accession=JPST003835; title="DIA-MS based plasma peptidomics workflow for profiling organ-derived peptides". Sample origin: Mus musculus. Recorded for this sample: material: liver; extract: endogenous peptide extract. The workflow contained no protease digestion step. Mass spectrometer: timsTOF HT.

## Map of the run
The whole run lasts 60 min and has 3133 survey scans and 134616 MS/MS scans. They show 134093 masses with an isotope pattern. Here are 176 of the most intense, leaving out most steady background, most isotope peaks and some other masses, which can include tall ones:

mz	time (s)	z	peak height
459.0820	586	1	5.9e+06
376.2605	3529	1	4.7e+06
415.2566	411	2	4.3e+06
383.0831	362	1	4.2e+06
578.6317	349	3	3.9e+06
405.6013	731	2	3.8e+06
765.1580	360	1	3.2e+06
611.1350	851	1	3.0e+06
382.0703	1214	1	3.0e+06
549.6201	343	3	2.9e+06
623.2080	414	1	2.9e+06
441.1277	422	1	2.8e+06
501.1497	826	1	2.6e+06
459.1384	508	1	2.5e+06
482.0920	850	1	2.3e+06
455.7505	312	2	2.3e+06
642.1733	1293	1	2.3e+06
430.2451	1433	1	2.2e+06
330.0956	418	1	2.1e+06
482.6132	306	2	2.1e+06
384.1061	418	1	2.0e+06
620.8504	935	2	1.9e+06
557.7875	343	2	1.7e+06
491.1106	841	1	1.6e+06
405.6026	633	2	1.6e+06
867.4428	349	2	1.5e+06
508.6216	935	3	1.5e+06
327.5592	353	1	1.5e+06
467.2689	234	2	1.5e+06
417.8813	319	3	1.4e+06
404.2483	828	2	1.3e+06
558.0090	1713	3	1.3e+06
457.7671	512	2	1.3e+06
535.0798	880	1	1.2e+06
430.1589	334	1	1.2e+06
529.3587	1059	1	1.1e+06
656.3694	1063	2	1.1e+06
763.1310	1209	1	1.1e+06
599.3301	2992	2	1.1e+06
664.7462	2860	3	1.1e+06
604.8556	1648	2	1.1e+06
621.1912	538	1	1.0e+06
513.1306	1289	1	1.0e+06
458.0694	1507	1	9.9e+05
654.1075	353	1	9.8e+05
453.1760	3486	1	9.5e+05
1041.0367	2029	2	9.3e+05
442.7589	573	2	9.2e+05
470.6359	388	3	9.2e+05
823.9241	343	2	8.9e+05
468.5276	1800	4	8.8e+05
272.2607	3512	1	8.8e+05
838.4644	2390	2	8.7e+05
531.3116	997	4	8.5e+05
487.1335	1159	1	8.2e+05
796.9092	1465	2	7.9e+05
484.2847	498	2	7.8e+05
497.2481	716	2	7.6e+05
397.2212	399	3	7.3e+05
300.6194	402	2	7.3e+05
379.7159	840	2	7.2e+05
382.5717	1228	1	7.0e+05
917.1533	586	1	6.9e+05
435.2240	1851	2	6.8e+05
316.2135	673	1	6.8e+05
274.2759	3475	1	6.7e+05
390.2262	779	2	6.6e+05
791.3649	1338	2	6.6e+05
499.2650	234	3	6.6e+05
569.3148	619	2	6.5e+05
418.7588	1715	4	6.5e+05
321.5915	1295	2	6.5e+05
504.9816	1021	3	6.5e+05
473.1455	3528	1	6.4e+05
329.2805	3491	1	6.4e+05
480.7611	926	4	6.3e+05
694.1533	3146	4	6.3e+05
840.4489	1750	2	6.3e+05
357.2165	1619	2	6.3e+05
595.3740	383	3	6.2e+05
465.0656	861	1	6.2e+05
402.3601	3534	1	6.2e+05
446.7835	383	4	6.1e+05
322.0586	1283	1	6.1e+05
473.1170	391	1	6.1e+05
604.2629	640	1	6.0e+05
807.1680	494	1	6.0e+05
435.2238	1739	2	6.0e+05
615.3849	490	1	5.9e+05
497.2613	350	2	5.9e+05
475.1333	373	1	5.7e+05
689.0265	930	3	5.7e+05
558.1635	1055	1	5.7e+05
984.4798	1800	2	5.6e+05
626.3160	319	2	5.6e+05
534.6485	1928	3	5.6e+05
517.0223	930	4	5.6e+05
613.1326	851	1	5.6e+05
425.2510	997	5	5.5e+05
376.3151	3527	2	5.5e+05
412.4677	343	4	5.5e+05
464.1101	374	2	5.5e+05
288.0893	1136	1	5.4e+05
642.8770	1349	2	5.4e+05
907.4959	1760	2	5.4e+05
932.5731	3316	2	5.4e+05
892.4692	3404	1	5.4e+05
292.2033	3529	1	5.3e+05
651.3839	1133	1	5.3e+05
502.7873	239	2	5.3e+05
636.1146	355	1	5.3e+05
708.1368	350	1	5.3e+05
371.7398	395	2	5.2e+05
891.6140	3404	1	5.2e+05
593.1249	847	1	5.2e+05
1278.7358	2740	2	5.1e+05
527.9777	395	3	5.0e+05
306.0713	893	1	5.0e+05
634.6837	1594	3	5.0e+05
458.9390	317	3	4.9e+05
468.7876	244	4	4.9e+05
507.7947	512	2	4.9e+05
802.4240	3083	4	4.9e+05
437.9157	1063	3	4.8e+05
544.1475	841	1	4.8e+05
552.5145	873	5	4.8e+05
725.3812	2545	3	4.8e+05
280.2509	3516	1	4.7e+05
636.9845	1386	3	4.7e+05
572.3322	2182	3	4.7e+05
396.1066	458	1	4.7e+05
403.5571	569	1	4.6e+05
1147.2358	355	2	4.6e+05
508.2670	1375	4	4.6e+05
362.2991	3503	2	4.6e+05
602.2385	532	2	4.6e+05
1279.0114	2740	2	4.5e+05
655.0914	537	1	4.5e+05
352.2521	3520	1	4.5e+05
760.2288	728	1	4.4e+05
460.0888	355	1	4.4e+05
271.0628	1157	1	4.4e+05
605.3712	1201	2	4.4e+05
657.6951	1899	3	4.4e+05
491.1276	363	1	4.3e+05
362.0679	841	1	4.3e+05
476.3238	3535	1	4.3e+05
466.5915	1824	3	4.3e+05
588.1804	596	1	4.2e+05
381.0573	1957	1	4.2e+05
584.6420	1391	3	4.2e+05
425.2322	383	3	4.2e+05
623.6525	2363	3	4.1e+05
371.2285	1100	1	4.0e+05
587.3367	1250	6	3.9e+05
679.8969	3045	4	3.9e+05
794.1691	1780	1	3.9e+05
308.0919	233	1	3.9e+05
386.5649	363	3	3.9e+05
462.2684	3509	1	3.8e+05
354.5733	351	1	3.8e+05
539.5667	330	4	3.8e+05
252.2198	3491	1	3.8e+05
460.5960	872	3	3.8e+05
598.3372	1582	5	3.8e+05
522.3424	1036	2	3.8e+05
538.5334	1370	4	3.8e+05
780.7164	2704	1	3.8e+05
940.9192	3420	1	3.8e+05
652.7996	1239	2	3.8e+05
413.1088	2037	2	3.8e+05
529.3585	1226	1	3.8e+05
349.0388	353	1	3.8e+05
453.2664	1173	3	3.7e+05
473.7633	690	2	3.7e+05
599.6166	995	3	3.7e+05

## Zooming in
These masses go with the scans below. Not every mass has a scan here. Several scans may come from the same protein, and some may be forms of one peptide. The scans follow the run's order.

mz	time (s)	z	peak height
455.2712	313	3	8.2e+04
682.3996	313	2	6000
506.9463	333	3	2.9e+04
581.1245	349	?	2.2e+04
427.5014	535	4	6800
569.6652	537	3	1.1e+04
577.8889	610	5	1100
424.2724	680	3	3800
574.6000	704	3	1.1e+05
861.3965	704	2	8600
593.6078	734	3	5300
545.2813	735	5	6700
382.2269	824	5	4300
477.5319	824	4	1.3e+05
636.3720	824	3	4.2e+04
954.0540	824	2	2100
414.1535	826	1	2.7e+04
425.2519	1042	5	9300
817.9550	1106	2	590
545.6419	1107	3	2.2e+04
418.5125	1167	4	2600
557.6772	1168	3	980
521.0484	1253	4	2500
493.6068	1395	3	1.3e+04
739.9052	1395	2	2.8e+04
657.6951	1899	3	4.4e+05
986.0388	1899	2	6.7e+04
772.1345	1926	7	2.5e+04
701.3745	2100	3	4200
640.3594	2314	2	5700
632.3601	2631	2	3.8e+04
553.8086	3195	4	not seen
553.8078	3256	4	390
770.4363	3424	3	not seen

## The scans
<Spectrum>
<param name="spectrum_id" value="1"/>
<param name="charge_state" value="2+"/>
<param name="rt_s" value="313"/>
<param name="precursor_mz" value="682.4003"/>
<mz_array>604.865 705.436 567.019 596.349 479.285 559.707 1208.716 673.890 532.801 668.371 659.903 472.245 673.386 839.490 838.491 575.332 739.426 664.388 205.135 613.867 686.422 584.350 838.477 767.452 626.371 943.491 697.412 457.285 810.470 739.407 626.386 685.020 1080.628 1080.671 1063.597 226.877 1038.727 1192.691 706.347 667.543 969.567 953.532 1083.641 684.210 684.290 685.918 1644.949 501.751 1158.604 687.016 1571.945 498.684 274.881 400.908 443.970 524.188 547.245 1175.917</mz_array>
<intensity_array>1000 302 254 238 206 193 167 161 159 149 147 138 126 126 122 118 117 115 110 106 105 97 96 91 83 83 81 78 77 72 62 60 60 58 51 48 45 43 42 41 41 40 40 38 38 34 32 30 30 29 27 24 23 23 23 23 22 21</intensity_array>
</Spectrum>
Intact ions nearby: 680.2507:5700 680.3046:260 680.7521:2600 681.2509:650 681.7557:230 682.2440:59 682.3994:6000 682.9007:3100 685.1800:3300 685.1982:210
Rank 1: RIAGQVAAANKKH [0.99]
From: Small ribosomal subunit protein eS19 (Rps19, Q9CZX8)
Interpreted peaks: b12-17^2 596.349; b12^2 604.865; precursor-18^2 673.386; precursor-17^2 673.890; y7 739.426; b8 767.452; b9 838.491; b9 iso1 839.490; b11-17 1063.597; b11 1080.628; b12 1208.716

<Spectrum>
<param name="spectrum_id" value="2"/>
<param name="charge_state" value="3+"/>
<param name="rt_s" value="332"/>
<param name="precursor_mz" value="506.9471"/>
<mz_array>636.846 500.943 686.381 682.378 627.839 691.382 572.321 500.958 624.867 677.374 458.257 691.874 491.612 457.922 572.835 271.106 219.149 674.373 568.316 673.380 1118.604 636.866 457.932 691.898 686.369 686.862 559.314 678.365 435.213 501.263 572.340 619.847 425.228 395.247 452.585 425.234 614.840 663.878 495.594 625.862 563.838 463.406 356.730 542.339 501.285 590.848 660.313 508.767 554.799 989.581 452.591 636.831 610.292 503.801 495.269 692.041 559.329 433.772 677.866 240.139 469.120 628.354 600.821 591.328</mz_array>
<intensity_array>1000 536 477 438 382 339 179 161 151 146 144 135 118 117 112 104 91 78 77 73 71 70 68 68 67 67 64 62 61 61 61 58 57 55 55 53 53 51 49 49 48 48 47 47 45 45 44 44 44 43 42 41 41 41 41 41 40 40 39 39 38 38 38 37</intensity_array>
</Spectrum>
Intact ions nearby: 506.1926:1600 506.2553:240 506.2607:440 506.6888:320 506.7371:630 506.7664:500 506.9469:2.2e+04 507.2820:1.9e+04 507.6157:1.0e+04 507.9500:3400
Rank 1: FVEKRKANFKDH [0.99]
From: Enoyl-CoA hydratase, mitochondrial (Echs1, Q8BH95)
Interpreted peaks: a2 219.149; y2 271.106; y11^3 457.922; y11^3 iso1 458.257; precursor-18^3 500.943; y9^2 572.321; b10^2 624.867; y10-18^2 627.839; y10^2 636.846; y5 660.313; b11-18^2 673.380; y11-18^2 677.374; y11-17^2 677.866; y11-17^2 iso1 678.365; b11^2 682.378; y11^2 686.381

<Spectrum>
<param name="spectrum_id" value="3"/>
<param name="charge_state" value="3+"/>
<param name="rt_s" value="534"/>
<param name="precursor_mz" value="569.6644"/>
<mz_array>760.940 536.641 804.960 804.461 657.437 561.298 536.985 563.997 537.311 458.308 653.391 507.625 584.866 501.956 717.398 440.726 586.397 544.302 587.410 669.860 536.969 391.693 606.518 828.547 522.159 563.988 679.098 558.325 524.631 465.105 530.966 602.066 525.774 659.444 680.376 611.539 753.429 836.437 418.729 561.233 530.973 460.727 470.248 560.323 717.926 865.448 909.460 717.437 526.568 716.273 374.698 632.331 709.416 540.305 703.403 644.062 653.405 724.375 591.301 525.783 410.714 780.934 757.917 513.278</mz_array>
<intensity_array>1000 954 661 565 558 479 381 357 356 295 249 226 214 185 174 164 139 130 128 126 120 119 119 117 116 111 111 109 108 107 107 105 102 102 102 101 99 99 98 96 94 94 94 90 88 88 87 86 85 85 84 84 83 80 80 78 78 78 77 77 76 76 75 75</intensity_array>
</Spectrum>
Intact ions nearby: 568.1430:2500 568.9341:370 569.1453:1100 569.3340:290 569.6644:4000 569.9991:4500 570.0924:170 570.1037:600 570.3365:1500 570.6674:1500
Rank 1: VSSQHRGQGIAKALVR [0.99]
From: N-acetyltransferase family 8 member 2 (Nat8f2, Q8CHQ9) (or a close relative)
Interpreted peaks: b8^2 440.726; y4 458.308; b9-17^2 460.727; b10^2 525.774; y15^3 536.641; b11^2 561.298; precursor-17^3 563.988; y11^2 584.866; y5 586.397; y12^2 653.391; y6 657.437; b14^2 717.398; y13^2 717.437; b15-18^2 757.917; y14^2 760.940; y15^2 804.461; y15^2 iso1 804.960

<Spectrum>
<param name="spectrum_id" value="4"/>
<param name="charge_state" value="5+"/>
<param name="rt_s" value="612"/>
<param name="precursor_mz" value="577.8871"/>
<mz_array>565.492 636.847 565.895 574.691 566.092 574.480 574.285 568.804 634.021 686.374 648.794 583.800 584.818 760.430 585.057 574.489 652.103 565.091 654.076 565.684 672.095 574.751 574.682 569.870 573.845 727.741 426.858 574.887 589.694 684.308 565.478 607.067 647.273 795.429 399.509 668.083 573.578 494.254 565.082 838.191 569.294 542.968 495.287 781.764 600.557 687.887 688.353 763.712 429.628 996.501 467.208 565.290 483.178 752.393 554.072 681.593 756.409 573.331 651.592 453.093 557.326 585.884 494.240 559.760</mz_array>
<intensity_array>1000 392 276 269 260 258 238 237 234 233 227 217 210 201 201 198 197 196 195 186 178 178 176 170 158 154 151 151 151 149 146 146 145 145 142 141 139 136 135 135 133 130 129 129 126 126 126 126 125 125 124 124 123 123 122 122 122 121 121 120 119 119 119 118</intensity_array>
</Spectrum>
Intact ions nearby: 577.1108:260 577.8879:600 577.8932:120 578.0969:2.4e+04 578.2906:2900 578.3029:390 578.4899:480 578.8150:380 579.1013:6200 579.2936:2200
Rank 1: FATDDRREGM(ox)TAFVEKRKANFKDH [0.60]
From: Enoyl-CoA hydratase, mitochondrial (Echs1, Q8BH95), if the peptide is right
Interpreted peaks: precursor-64^5 565.091; precursor-64^5 iso1 565.290; precursor-18^5 574.285; precursor-17^5 574.480; precursor-18^5 iso1 574.489; precursor-17^5 iso1 574.682; precursor-18^5 iso2 574.691; precursor-18^5 iso3 574.887; y10^2 636.847; b11^2 648.794; b12^2 684.308; y11^2 686.374; y13^2 795.429

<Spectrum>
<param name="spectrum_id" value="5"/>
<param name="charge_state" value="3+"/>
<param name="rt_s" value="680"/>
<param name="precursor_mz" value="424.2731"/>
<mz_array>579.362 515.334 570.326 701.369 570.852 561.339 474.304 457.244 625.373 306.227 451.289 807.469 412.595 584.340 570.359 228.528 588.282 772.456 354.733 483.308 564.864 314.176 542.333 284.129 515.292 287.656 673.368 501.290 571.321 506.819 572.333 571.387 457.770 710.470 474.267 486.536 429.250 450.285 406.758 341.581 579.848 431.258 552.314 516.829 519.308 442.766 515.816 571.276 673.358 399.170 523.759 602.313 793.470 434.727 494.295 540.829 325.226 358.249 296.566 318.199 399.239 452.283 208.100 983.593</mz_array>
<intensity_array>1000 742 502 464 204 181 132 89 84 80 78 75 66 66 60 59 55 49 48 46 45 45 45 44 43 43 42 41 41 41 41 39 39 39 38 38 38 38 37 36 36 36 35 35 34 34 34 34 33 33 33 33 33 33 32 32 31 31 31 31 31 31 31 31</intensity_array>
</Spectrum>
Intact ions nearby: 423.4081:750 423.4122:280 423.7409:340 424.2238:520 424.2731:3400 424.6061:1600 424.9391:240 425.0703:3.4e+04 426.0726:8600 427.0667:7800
Rank 1: LQKRLASSVLR [0.99]
From: Large ribosomal subunit protein eL19 (Rpl19, P84099)
Interpreted peaks: b8^2 442.766; y8^2 451.289; y4 474.304; b9-18^2 483.308; y9-17^2 506.819; y9^2 515.334; y5 561.339; y10-18^2 570.359; y10-17^2 570.852; y10^2 579.362; b6 710.470; b9 983.593

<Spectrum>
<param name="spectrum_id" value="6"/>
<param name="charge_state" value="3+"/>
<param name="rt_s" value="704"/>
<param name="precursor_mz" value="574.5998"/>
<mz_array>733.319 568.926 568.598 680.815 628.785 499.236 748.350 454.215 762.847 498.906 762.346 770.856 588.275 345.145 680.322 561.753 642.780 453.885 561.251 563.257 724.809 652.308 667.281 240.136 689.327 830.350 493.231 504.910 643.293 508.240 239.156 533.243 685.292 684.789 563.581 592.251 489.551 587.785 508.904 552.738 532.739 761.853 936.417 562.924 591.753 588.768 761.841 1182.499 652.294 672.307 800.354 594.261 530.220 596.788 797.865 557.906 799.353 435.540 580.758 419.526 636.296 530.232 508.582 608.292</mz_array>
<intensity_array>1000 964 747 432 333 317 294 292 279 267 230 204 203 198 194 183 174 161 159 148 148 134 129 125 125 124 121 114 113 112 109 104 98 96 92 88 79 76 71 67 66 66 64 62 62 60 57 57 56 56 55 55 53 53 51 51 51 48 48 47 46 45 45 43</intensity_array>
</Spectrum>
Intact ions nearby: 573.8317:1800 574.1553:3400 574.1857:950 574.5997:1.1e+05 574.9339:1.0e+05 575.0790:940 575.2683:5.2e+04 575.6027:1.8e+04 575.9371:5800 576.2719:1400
Rank 1: QKPWSQHYHQGYY [0.99]
From: Heterogeneous nuclear ribonucleoprotein U (Hnrnpu, Q8VEK3)
Interpreted peaks: b2-17 240.136; y2 345.145; y4 530.220; precursor-18^3 568.598; precursor-17^3 568.926; b9-18^2 587.785; b9-17^2 588.275; y9^2 591.753; y9^2 iso1 592.251; b9^2 596.788; b10-17^2 652.308; y5 667.281; b11-18^2 680.322; b11-17^2 680.815; y10^2 684.789; y10^2 iso1 685.292; b11^2 689.327; y11-17^2 724.809; y11^2 733.319; b12-18^2 761.853; b12-17^2 762.346; b12-17^2 iso1 762.847; b12^2 770.856; internal PWSQHY 799.353; y6 830.350; y9 1182.499

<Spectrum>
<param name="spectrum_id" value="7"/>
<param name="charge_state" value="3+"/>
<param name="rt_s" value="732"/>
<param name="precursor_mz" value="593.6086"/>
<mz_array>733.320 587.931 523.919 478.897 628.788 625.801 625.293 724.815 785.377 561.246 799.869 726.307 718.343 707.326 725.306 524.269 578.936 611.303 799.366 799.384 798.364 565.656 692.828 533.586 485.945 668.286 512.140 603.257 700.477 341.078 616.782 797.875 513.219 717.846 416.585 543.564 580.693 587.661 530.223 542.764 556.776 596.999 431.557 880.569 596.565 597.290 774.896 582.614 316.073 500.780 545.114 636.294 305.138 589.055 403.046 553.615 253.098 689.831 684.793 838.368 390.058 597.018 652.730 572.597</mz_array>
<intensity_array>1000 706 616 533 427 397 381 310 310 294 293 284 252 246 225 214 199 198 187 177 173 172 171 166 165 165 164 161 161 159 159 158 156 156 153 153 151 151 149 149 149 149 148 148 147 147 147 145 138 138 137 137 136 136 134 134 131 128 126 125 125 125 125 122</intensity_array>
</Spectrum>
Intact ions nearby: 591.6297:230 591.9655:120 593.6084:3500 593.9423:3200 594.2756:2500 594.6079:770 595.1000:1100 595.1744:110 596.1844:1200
Relative to scan 6, this peptide measures about 57.03 Da heavier. Shared peaks include that scan's y4, y10^2 and y11^2. Shifted by that mass, divided by the ion's charge: scan 6's b9^2 to 625.293 (b10^2 here), b11^2 to 717.846 (b12^2 here), b12^2 to 799.366 (b13^2 here).
Rank 1: GQKPWSQHYHQGYY [0.90]
From: Heterogeneous nuclear ribonucleoprotein U (Hnrnpu, Q8VEK3)
Interpreted peaks: y4 530.223; b9^2 556.776; precursor-17^3 587.931; b10-17^2 616.782; b10^2 625.293; internal PWSQH 636.294; y10^2 684.793; b12^2 717.846; b12^2 iso1 718.343; y11-17^2 724.815; y11^2 733.320; b13^2 799.366; b13^2 iso1 799.869

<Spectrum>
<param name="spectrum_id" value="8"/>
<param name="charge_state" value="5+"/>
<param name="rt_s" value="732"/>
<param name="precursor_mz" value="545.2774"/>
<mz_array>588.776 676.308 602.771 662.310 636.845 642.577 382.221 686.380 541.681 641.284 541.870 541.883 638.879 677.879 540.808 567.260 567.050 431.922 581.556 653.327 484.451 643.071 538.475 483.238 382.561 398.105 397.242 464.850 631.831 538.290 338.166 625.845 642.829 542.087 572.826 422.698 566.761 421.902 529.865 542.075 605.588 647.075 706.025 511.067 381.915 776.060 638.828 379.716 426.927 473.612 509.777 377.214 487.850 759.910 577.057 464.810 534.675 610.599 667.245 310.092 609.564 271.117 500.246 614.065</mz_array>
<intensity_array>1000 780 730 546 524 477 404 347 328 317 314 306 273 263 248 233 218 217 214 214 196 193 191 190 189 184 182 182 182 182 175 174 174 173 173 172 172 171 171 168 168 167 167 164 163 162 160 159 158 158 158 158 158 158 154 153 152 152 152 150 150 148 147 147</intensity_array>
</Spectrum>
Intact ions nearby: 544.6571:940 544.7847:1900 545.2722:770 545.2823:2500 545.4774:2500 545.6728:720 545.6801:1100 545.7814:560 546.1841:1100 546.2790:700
Rank 1: ATDDRREGMTAFVEKRKANFKDH [0.60]
From: Enoyl-CoA hydratase, mitochondrial (Echs1, Q8BH95), if the peptide is right
Interpreted peaks: b5-18^2 271.117; b7^2 422.698; y20^5 487.850; precursor-18^5 541.681; precursor-17^5 541.870; precursor-18^5 iso1 541.883; precursor-17^5 iso1 542.075; precursor-18^5 iso2 542.087; b10^2 567.260; b11^2 602.771; y10^2 636.845; b12^2 676.308; y11^2 686.380; y12^2 759.910

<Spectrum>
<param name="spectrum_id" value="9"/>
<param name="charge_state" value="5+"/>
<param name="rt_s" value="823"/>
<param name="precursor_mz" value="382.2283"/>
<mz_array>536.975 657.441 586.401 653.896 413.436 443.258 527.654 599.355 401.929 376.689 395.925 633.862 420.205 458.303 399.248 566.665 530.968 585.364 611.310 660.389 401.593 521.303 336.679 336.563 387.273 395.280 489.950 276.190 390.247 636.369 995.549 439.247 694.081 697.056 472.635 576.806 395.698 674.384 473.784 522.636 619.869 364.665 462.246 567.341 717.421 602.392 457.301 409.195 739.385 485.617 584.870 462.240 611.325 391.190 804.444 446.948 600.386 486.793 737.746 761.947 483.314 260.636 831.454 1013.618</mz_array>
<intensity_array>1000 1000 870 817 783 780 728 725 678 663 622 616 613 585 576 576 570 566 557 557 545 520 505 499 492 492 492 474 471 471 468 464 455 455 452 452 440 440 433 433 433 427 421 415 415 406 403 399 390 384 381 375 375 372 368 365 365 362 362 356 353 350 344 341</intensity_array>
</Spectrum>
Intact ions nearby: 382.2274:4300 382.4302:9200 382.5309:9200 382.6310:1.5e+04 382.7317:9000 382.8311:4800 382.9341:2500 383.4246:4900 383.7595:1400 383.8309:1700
Against scan 3, the neutral mass is about 200.13 Da heavier. Shared peaks include scan 3's y4, y5, y6, y11^2, y13^2 and y15^2.
Rank 1: LSVSSQHRGQGIAKALVR [0.90]
From: N-acetyltransferase family 8 member 2 (Nat8f2, Q8CHQ9) (or a close relative)
Interpreted peaks: y3 387.273; y11^3 390.247; y4 458.303; y11^2 584.870; y5 586.401; precursor^3 636.369; y6 657.441; y13^2 717.421; b7 739.385; y15^2 804.444

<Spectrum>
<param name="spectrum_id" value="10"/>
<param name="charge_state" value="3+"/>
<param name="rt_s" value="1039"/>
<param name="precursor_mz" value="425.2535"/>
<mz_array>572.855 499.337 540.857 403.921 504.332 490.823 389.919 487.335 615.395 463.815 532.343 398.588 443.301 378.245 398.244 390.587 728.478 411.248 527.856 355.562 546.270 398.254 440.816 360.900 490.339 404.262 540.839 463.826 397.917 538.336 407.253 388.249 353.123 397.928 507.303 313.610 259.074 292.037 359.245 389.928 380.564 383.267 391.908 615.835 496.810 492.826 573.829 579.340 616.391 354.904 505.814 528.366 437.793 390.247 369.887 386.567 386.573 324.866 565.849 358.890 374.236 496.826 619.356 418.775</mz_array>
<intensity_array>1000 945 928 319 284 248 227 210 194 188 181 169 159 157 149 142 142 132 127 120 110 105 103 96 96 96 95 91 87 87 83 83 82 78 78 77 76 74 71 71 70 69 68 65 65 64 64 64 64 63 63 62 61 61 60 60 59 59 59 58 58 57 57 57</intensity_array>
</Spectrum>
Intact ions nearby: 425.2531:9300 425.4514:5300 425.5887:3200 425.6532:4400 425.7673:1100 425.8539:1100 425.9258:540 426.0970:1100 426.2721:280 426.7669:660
Rank 1: (ac)-SM(ox)LRLQKRLA [0.99]
From: Large ribosomal subunit protein eL19 (Rpl19, P84099)
Interpreted peaks: b2-18 259.074; y3 359.245; internal RLQ 398.254; precursor-64^3 403.921; y4 487.335; y8-17^2 490.823; y8^2 499.337; y9-64^2 540.857; b4 546.270; y9^2 572.855; y5 615.395; y6 728.478

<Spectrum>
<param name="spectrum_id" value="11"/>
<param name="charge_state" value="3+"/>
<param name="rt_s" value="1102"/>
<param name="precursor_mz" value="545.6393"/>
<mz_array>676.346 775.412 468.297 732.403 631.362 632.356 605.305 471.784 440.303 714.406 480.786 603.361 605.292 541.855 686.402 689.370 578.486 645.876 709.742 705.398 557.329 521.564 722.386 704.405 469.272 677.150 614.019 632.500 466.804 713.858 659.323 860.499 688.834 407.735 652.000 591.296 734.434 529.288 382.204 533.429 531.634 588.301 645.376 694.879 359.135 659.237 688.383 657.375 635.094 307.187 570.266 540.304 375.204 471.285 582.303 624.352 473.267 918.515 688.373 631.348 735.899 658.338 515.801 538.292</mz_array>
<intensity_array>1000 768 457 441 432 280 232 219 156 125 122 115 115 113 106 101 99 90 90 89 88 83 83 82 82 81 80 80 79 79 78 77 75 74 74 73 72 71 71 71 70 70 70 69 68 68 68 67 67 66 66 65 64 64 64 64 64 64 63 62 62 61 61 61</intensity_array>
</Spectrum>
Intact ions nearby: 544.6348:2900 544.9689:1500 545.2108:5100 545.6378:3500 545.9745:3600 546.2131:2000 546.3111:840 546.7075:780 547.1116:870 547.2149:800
Rank 1: RTPLYTKVATWGNK [0.99]
From: Glutathione S-transferase Mu 4 (Gstm4, Q8R5I6)
Interpreted peaks: b4 468.297; b8-18^2 471.285; b9^2 515.801; b10-18^2 557.329; a5 603.361; y5 605.305; b5 631.362; y6-18 658.338; y6-17 659.323; y6 676.346; y12^2 689.370; a6 704.405; b6-18 714.406; b6 732.403; b13-18^2 735.899; y7 775.412; b7 860.499

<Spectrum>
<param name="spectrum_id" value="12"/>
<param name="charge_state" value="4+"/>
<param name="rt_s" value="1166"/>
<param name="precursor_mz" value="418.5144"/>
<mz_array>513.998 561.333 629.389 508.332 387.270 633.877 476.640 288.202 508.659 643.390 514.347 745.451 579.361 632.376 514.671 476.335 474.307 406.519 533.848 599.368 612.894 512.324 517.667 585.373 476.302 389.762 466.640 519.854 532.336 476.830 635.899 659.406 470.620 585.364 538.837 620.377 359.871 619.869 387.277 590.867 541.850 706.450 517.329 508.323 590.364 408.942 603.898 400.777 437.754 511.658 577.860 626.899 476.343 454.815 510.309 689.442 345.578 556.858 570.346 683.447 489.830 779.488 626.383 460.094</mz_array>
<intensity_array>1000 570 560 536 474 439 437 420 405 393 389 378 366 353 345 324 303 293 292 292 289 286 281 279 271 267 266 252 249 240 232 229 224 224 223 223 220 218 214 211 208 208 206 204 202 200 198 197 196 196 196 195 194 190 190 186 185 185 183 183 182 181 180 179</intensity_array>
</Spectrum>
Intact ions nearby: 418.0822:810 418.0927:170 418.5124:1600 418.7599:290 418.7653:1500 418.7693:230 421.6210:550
Compared with scan 5, this peptide measures about 400.23 Da heavier. The peaks in common include scan 5's y4, y5 and y10^2.
Rank 1: MLRLQKRLASSVLR [0.99]
From: Large ribosomal subunit protein eL19 (Rpl19, P84099)
Interpreted peaks: y2 288.202; y3 387.270; y4 474.307; y12^3 476.302; y12^3 iso1 476.640; y13^3 513.998; y5 561.333; y10-18^2 570.346; y10^2 579.361; b10-18^2 590.364; b10-18^2 iso1 590.867; b10^2 599.368; y11-18^2 626.899; y6 632.376; b11-18^2 633.877; y11^2 635.899; y7 745.451

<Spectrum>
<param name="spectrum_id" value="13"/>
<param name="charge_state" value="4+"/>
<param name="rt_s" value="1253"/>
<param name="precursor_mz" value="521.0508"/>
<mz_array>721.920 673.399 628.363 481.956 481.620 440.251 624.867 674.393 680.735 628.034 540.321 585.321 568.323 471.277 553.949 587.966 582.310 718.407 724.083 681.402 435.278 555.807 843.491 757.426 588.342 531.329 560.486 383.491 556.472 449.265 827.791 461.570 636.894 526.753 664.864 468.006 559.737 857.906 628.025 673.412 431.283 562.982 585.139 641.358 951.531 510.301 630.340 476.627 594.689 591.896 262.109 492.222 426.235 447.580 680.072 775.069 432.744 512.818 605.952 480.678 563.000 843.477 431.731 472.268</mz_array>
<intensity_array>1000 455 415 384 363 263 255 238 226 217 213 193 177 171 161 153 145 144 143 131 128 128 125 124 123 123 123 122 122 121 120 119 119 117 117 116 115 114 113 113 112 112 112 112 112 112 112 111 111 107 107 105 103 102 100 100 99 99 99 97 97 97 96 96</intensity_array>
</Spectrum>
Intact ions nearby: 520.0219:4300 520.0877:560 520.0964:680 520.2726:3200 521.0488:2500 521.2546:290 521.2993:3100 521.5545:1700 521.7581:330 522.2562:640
Rank 1: AQPVKDPPLGKKQMQLFR [0.90]
From: N-acetyltransferase family 8 member 2 (Nat8f2, Q8CHQ9)
Interpreted peaks: y3 435.278; internal PVKD 440.251; y11^3 449.265; y16^4 471.277; y12^3 481.620; y12^3 iso1 481.956; y9^2 568.323; y10^2 624.867; y16^3 628.025; y11^2 673.399; y12^2 721.920; y14^2 843.477

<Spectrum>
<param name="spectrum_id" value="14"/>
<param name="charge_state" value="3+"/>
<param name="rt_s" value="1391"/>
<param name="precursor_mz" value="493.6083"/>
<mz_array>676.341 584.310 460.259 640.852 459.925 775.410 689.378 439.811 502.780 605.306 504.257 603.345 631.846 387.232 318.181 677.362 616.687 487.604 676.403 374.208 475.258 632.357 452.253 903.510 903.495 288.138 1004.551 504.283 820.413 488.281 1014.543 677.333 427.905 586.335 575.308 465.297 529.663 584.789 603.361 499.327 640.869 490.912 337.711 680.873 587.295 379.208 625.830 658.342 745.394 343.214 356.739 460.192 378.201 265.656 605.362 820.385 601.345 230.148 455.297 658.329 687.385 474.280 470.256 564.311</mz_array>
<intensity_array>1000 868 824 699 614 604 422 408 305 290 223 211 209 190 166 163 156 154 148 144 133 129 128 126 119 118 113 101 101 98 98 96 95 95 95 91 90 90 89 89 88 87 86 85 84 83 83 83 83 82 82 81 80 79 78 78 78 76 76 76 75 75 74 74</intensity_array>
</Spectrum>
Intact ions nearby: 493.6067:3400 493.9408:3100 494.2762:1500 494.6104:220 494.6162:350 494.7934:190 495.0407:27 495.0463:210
Compared with scan 11, the neutral mass is about 156.09 Da lighter. Recurring here: that scan's y5, y6, y7 and y12^2. Moved by the same mass: that scan's b5 to 475.258 (b4 here).
Rank 1: TPLYTKVATWGNK [0.99]
From: Glutathione S-transferase Mu 4 (Gstm4, Q8R5I6)
Interpreted peaks: internal TK 230.148; y3 318.181; internal PLY 374.208; internal LYT 378.201; y7-18^2 379.208; y8^2 452.253; y12^3 459.925; y12^3 iso1 460.259; b4 475.258; precursor-18^3 487.604; b9^2 488.281; y9^2 502.780; y4 504.257; y10-18^2 575.308; y10^2 584.310; y5-18 587.295; y5 605.306; y11-18^2 631.846; y11^2 640.852; y6-18 658.329; b12-17^2 658.342; y6 676.341; y12-17^2 680.873; y12^2 689.378; y7 775.410; y8 903.510; y9 1004.551

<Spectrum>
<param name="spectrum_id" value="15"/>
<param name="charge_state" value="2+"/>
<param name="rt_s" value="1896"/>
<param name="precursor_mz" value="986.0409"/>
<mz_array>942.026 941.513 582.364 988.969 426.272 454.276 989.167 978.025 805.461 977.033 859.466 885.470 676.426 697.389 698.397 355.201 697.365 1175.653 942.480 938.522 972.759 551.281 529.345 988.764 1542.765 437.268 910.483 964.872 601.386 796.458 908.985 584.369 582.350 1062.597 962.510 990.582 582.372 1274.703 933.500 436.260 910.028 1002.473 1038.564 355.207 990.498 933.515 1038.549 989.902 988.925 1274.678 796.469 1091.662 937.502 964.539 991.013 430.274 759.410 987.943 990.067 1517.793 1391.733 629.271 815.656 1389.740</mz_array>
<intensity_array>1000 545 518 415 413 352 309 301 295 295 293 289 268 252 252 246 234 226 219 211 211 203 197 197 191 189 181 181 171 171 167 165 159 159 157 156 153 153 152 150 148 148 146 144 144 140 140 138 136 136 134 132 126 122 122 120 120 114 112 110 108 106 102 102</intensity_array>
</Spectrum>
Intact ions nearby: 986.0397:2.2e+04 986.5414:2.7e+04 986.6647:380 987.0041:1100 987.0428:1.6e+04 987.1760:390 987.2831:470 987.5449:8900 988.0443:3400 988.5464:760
Rank 1: PGVTVKDVNQQEFVRALA [0.99]
From: Small ribosomal subunit protein eS19 (Rps19, Q9CZX8)
Interpreted peaks: b4 355.201; y4 430.274; b5-18 436.260; y5 529.345; b6 582.364; y6 676.426; b7 697.389; y13^2 759.410; b8 796.458; y7 805.461; y15^2 859.466; y16^2 908.985; b9 910.483; y8 933.515; y17^2 937.502; b17^2 941.513; precursor-18^2 977.033; b10 1038.564; y11 1274.678; y12 1389.740; y13 1517.793

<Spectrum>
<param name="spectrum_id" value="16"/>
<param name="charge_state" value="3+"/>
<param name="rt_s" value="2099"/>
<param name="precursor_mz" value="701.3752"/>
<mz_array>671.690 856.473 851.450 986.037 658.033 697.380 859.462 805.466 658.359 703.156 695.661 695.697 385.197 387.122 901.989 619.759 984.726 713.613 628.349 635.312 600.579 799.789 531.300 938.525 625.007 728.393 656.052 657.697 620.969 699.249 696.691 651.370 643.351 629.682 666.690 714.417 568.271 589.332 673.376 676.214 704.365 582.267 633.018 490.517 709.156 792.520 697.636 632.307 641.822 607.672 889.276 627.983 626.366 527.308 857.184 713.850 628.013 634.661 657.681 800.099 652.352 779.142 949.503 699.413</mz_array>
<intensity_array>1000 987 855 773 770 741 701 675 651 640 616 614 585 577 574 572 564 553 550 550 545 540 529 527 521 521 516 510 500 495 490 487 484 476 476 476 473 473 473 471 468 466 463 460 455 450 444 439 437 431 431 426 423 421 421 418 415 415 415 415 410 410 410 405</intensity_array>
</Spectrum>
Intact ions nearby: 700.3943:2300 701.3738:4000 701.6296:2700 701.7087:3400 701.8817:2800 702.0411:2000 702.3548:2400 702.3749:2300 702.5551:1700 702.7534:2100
Rank 1: MPGVTVKDVNQQEFVRALA [0.90]
From: Small ribosomal subunit protein eS19 (Rps19, Q9CZX8)
Interpreted peaks: b4 385.197; y9^2 531.300; y18^3 657.697; y18^3 iso1 658.033; precursor-17^3 695.697; b13^2 713.850; y7 805.466; y15^2 859.462; y18^2 986.037

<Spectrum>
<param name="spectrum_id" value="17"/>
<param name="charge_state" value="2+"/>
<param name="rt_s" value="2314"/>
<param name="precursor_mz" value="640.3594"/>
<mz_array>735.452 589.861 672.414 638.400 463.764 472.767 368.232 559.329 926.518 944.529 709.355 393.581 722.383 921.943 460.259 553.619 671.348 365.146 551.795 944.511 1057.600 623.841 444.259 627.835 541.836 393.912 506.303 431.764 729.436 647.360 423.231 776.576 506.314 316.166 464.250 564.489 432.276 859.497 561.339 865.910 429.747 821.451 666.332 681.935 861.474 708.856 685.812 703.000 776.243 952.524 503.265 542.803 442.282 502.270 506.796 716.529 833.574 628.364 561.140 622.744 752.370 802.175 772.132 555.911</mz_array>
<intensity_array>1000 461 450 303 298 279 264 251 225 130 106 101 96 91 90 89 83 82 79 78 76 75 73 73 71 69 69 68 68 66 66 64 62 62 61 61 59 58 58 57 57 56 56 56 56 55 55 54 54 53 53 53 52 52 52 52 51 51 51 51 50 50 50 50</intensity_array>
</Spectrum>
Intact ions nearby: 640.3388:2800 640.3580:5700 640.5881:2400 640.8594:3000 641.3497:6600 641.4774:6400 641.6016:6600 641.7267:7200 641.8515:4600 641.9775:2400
Rank 1: M(ox)KIAVIGQSLFG [0.99]
From: Cytosolic 10-formyltetrahydrofolate dehydrogenase (Aldh1l1, Q8R0Y6)
Interpreted peaks: y4 423.231; b4 460.259; b9-18^2 463.764; b9-17^2 464.250; b9^2 472.767; b5 559.329; b6 672.414; b7 729.436; b9-18 926.518; b9 944.529; b10 1057.600

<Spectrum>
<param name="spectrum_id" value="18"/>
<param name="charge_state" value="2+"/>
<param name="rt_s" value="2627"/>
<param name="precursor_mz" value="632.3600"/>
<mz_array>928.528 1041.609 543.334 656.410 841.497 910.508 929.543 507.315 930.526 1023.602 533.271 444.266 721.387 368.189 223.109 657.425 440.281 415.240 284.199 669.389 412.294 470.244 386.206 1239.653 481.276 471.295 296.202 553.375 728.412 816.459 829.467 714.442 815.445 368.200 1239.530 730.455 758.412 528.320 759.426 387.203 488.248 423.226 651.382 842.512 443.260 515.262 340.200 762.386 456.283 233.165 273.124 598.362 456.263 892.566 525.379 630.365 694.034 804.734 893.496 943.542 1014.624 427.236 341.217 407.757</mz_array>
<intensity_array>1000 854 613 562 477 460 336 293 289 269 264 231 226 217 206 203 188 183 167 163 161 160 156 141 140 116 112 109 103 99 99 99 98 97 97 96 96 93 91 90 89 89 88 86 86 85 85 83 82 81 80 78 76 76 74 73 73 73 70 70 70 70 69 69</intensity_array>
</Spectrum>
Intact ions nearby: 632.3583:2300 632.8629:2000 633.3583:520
Against scan 17, this peptide measures about 16.00 Da lighter. Recurring here: scan 17's y4. Moved by the same mass: that scan's b4 to 444.266, b5 to 543.334, b6 to 656.410, b9 to 928.528, b10 to 1041.609.
Rank 1: MKIAVIGQSLFG [0.99]
From: Cytosolic 10-formyltetrahydrofolate dehydrogenase (Aldh1l1, Q8R0Y6)
Interpreted peaks: y2 223.109; internal IAV 284.199; internal AVIG 341.217; internal IGQS 386.206; internal KIAV 412.294; y4 423.226; b4-17 427.236; b4 444.266; b9-17^2 456.263; y5-18 533.271; b5 543.334; b6 656.410; y7 721.387; b8 841.497; b9-18 910.508; b9 928.528; b10-18 1023.602; b10 1041.609

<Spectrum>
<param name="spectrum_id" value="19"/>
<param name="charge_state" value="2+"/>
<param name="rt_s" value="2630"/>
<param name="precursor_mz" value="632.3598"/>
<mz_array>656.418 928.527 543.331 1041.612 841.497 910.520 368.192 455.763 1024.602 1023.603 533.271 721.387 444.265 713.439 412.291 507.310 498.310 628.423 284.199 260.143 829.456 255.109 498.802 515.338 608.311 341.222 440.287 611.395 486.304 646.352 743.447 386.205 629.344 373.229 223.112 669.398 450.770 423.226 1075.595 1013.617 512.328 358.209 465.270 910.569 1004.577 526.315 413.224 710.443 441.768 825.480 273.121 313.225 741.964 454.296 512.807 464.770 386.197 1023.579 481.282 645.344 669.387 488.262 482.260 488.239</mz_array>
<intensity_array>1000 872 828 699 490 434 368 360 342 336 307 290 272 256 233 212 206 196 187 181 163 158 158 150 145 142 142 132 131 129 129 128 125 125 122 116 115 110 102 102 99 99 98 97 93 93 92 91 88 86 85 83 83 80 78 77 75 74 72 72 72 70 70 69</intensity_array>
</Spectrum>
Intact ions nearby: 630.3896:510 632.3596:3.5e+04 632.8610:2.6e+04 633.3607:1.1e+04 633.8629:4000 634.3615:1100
Same precursor as scan 18 and at about the same time. Recurring here: that scan's b5, b6, b8, b9, b10, y2, y4 and y7.
Rank 1: MKIAVIGQSLFG [0.99]
From: Cytosolic 10-formyltetrahydrofolate dehydrogenase (Aldh1l1, Q8R0Y6)
Interpreted peaks: y2 223.112; internal GQS-18 255.109; b2 260.143; internal GQS 273.121; internal IAV 284.199; internal KIA 313.225; b3 373.229; internal IGQS 386.205; internal KIAV 412.291; y4 423.226; b4 444.265; b9-18^2 455.763; b9^2 464.770; a5 515.338; b5-17 526.315; y5-18 533.271; b5 543.331; y6 608.311; a6 628.423; b6 656.418; b7 713.439; y7 721.387; b8 841.497; b9-18 910.520; b9 928.527; y10 1004.577; a10 1013.617; b10-18 1023.603; b10-17 1024.602; b10 1041.612

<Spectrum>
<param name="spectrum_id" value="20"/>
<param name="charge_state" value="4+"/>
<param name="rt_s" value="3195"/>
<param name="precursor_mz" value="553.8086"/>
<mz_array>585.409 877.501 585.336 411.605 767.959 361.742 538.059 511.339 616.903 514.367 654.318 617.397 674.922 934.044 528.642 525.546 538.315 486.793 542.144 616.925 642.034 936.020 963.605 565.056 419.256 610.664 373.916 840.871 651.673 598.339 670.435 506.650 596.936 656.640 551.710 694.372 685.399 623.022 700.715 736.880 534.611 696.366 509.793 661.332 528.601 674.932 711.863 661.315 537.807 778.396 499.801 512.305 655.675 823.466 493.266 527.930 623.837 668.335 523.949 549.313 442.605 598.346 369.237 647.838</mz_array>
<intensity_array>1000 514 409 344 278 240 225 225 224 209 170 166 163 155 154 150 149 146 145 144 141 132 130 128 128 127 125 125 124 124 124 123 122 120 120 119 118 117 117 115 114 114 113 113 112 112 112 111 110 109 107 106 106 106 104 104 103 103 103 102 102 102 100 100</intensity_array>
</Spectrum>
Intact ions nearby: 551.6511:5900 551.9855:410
Rank 1: PM(ox)TLGYWDIRGLAHAIRLL [0.99]
From: Glutathione S-transferase Mu 4 (Gstm4, Q8R5I6) (or a close relative)
Interpreted peaks: y6^2 361.742; y10^3 373.916; y11^3 411.605; y4 514.367; precursor-64^4 537.807; precursor-64^4 iso1 538.059; precursor-64^4 iso2 538.315; precursor-18^4 549.313; y15^3 585.336; y5 585.409; y11^2 616.903; y16^3 623.022; b18^3 694.372; b13-18^2 736.880; y15^2 877.501; y16^2 934.044; y9 963.605

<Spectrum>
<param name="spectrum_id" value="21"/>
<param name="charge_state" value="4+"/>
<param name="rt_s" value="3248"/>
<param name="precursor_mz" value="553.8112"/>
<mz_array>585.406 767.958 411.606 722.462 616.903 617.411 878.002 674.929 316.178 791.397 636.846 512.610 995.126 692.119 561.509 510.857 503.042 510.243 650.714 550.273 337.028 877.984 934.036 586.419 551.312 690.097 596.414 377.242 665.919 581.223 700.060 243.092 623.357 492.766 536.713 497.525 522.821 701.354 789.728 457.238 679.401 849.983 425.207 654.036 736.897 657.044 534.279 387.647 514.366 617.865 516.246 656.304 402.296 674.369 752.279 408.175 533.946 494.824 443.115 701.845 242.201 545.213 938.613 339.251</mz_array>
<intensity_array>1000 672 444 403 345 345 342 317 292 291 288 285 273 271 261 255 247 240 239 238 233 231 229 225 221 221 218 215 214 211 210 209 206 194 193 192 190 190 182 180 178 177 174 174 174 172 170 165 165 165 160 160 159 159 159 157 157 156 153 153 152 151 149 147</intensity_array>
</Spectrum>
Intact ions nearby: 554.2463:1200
Same precursor as scan 20. Recurring here: that scan's y4, y5, y11^2, y11^3 and y16^2.
Rank 1: PM(ox)TLGYWDIRGLAHAIRLL [0.90]
From: Glutathione S-transferase Mu 4 (Gstm4, Q8R5I6) (or a close relative)
Interpreted peaks: y11^3 411.606; y4 514.366; b5 516.246; y5 585.406; y11^2 616.903; y11^2 iso1 617.411; b12-18^2 701.354; b12-17^2 701.845; y6 722.462; y16^2 934.036

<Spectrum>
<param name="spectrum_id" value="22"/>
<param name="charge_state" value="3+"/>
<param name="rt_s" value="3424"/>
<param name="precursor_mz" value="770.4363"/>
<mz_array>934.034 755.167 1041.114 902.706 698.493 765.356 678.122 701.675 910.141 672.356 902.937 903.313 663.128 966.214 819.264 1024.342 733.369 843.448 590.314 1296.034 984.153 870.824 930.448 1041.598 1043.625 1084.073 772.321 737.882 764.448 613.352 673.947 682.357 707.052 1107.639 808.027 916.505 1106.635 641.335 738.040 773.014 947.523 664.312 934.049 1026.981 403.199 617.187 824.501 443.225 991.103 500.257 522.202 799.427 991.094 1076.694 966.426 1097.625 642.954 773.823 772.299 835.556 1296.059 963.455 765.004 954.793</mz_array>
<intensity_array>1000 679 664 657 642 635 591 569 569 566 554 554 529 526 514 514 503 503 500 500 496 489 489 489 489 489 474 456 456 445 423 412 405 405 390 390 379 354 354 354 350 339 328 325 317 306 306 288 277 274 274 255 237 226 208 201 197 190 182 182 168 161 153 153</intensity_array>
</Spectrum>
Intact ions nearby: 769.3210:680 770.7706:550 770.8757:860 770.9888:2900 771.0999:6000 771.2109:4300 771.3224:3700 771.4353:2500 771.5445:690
Rank 1: PMTLGYWDIRGLAHAIRLLL [0.90]
From: Glutathione S-transferase Mu 4 (Gstm4, Q8R5I6) (or a close relative)
Interpreted peaks: b4 443.225; b5 500.257; y6 698.493; b13^2 737.882; precursor-18^3 764.448; y7 835.556; y16^2 934.034; y18^2 1041.114; y10 1076.694; y19-18^2 1097.625; y19^2 1106.635

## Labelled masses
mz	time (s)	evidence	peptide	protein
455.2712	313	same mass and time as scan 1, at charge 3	RIAGQVAAANKKH	Rps19
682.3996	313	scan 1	RIAGQVAAANKKH	Rps19
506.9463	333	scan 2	FVEKRKANFKDH	Echs1
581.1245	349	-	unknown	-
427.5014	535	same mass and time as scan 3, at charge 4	VSSQHRGQGIAKALVR	Nat8f2 (or a close relative)
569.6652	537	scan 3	VSSQHRGQGIAKALVR	Nat8f2 (or a close relative)
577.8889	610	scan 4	FATDDRREGM(ox)TAFVEKRKANFKDH (uncertain)	Echs1, if the peptide is right
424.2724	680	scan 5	LQKRLASSVLR	Rpl19
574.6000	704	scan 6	QKPWSQHYHQGYY	Hnrnpu
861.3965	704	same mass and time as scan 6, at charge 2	QKPWSQHYHQGYY	Hnrnpu
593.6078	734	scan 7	GQKPWSQHYHQGYY	Hnrnpu
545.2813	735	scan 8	ATDDRREGMTAFVEKRKANFKDH (uncertain)	Echs1, if the peptide is right
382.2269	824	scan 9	LSVSSQHRGQGIAKALVR	Nat8f2 (or a close relative)
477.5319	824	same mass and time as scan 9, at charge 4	LSVSSQHRGQGIAKALVR	Nat8f2 (or a close relative)
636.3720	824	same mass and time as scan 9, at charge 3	LSVSSQHRGQGIAKALVR	Nat8f2 (or a close relative)
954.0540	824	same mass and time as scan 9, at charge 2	LSVSSQHRGQGIAKALVR	Nat8f2 (or a close relative)
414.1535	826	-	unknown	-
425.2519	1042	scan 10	(ac)-SM(ox)LRLQKRLA	Rpl19
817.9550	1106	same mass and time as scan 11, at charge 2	RTPLYTKVATWGNK	Gstm4
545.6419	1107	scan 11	RTPLYTKVATWGNK	Gstm4
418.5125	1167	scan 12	MLRLQKRLASSVLR	Rpl19
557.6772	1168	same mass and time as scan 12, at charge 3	MLRLQKRLASSVLR	Rpl19
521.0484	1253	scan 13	AQPVKDPPLGKKQMQLFR	Nat8f2
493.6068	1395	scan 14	TPLYTKVATWGNK	Gstm4
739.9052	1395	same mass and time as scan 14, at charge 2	TPLYTKVATWGNK	Gstm4
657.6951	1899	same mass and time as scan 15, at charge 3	PGVTVKDVNQQEFVRALA	Rps19
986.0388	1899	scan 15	PGVTVKDVNQQEFVRALA	Rps19
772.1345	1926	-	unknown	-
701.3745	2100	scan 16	MPGVTVKDVNQQEFVRALA	Rps19
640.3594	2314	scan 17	M(ox)KIAVIGQSLFG	Aldh1l1
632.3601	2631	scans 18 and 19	MKIAVIGQSLFG	Aldh1l1
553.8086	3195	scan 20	PM(ox)TLGYWDIRGLAHAIRLL	Gstm4 (or a close relative)
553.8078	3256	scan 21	PM(ox)TLGYWDIRGLAHAIRLL	Gstm4 (or a close relative)
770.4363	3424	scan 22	PMTLGYWDIRGLAHAIRLLL	Gstm4 (or a close relative)

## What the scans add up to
- Scans 1, 15 and 16: 3 peptides of Small ribosomal subunit protein eS19 (Rps19, Q9CZX8). These scans cover residues 1-19 and 133-145 of its 145 residues.
- Scans 3, 9 and 13: 3 peptides of N-acetyltransferase family 8 member 2 (Nat8f2, Q8CHQ9). These scans cover residues 123-158 of its 238 residues. 2 of the peptides could also come from a close relative.
- Scans 5, 10 and 12: 3 peptides of Large ribosomal subunit protein eL19 (Rpl19, P84099). These scans cover residues 2-16 of its 196 residues.
- Scans 6 and 7: 2 peptides of Heterogeneous nuclear ribonucleoprotein U (Hnrnpu, Q8VEK3). These scans cover residues 787-800 of its 800 residues.
- Scans 11, 14, 20, 21 and 22: 4 peptides of Glutathione S-transferase Mu 4 (Gstm4, Q8R5I6). These scans cover residues 2-21 and 205-218 of its 218 residues. 2 of the peptides could also come from a close relative.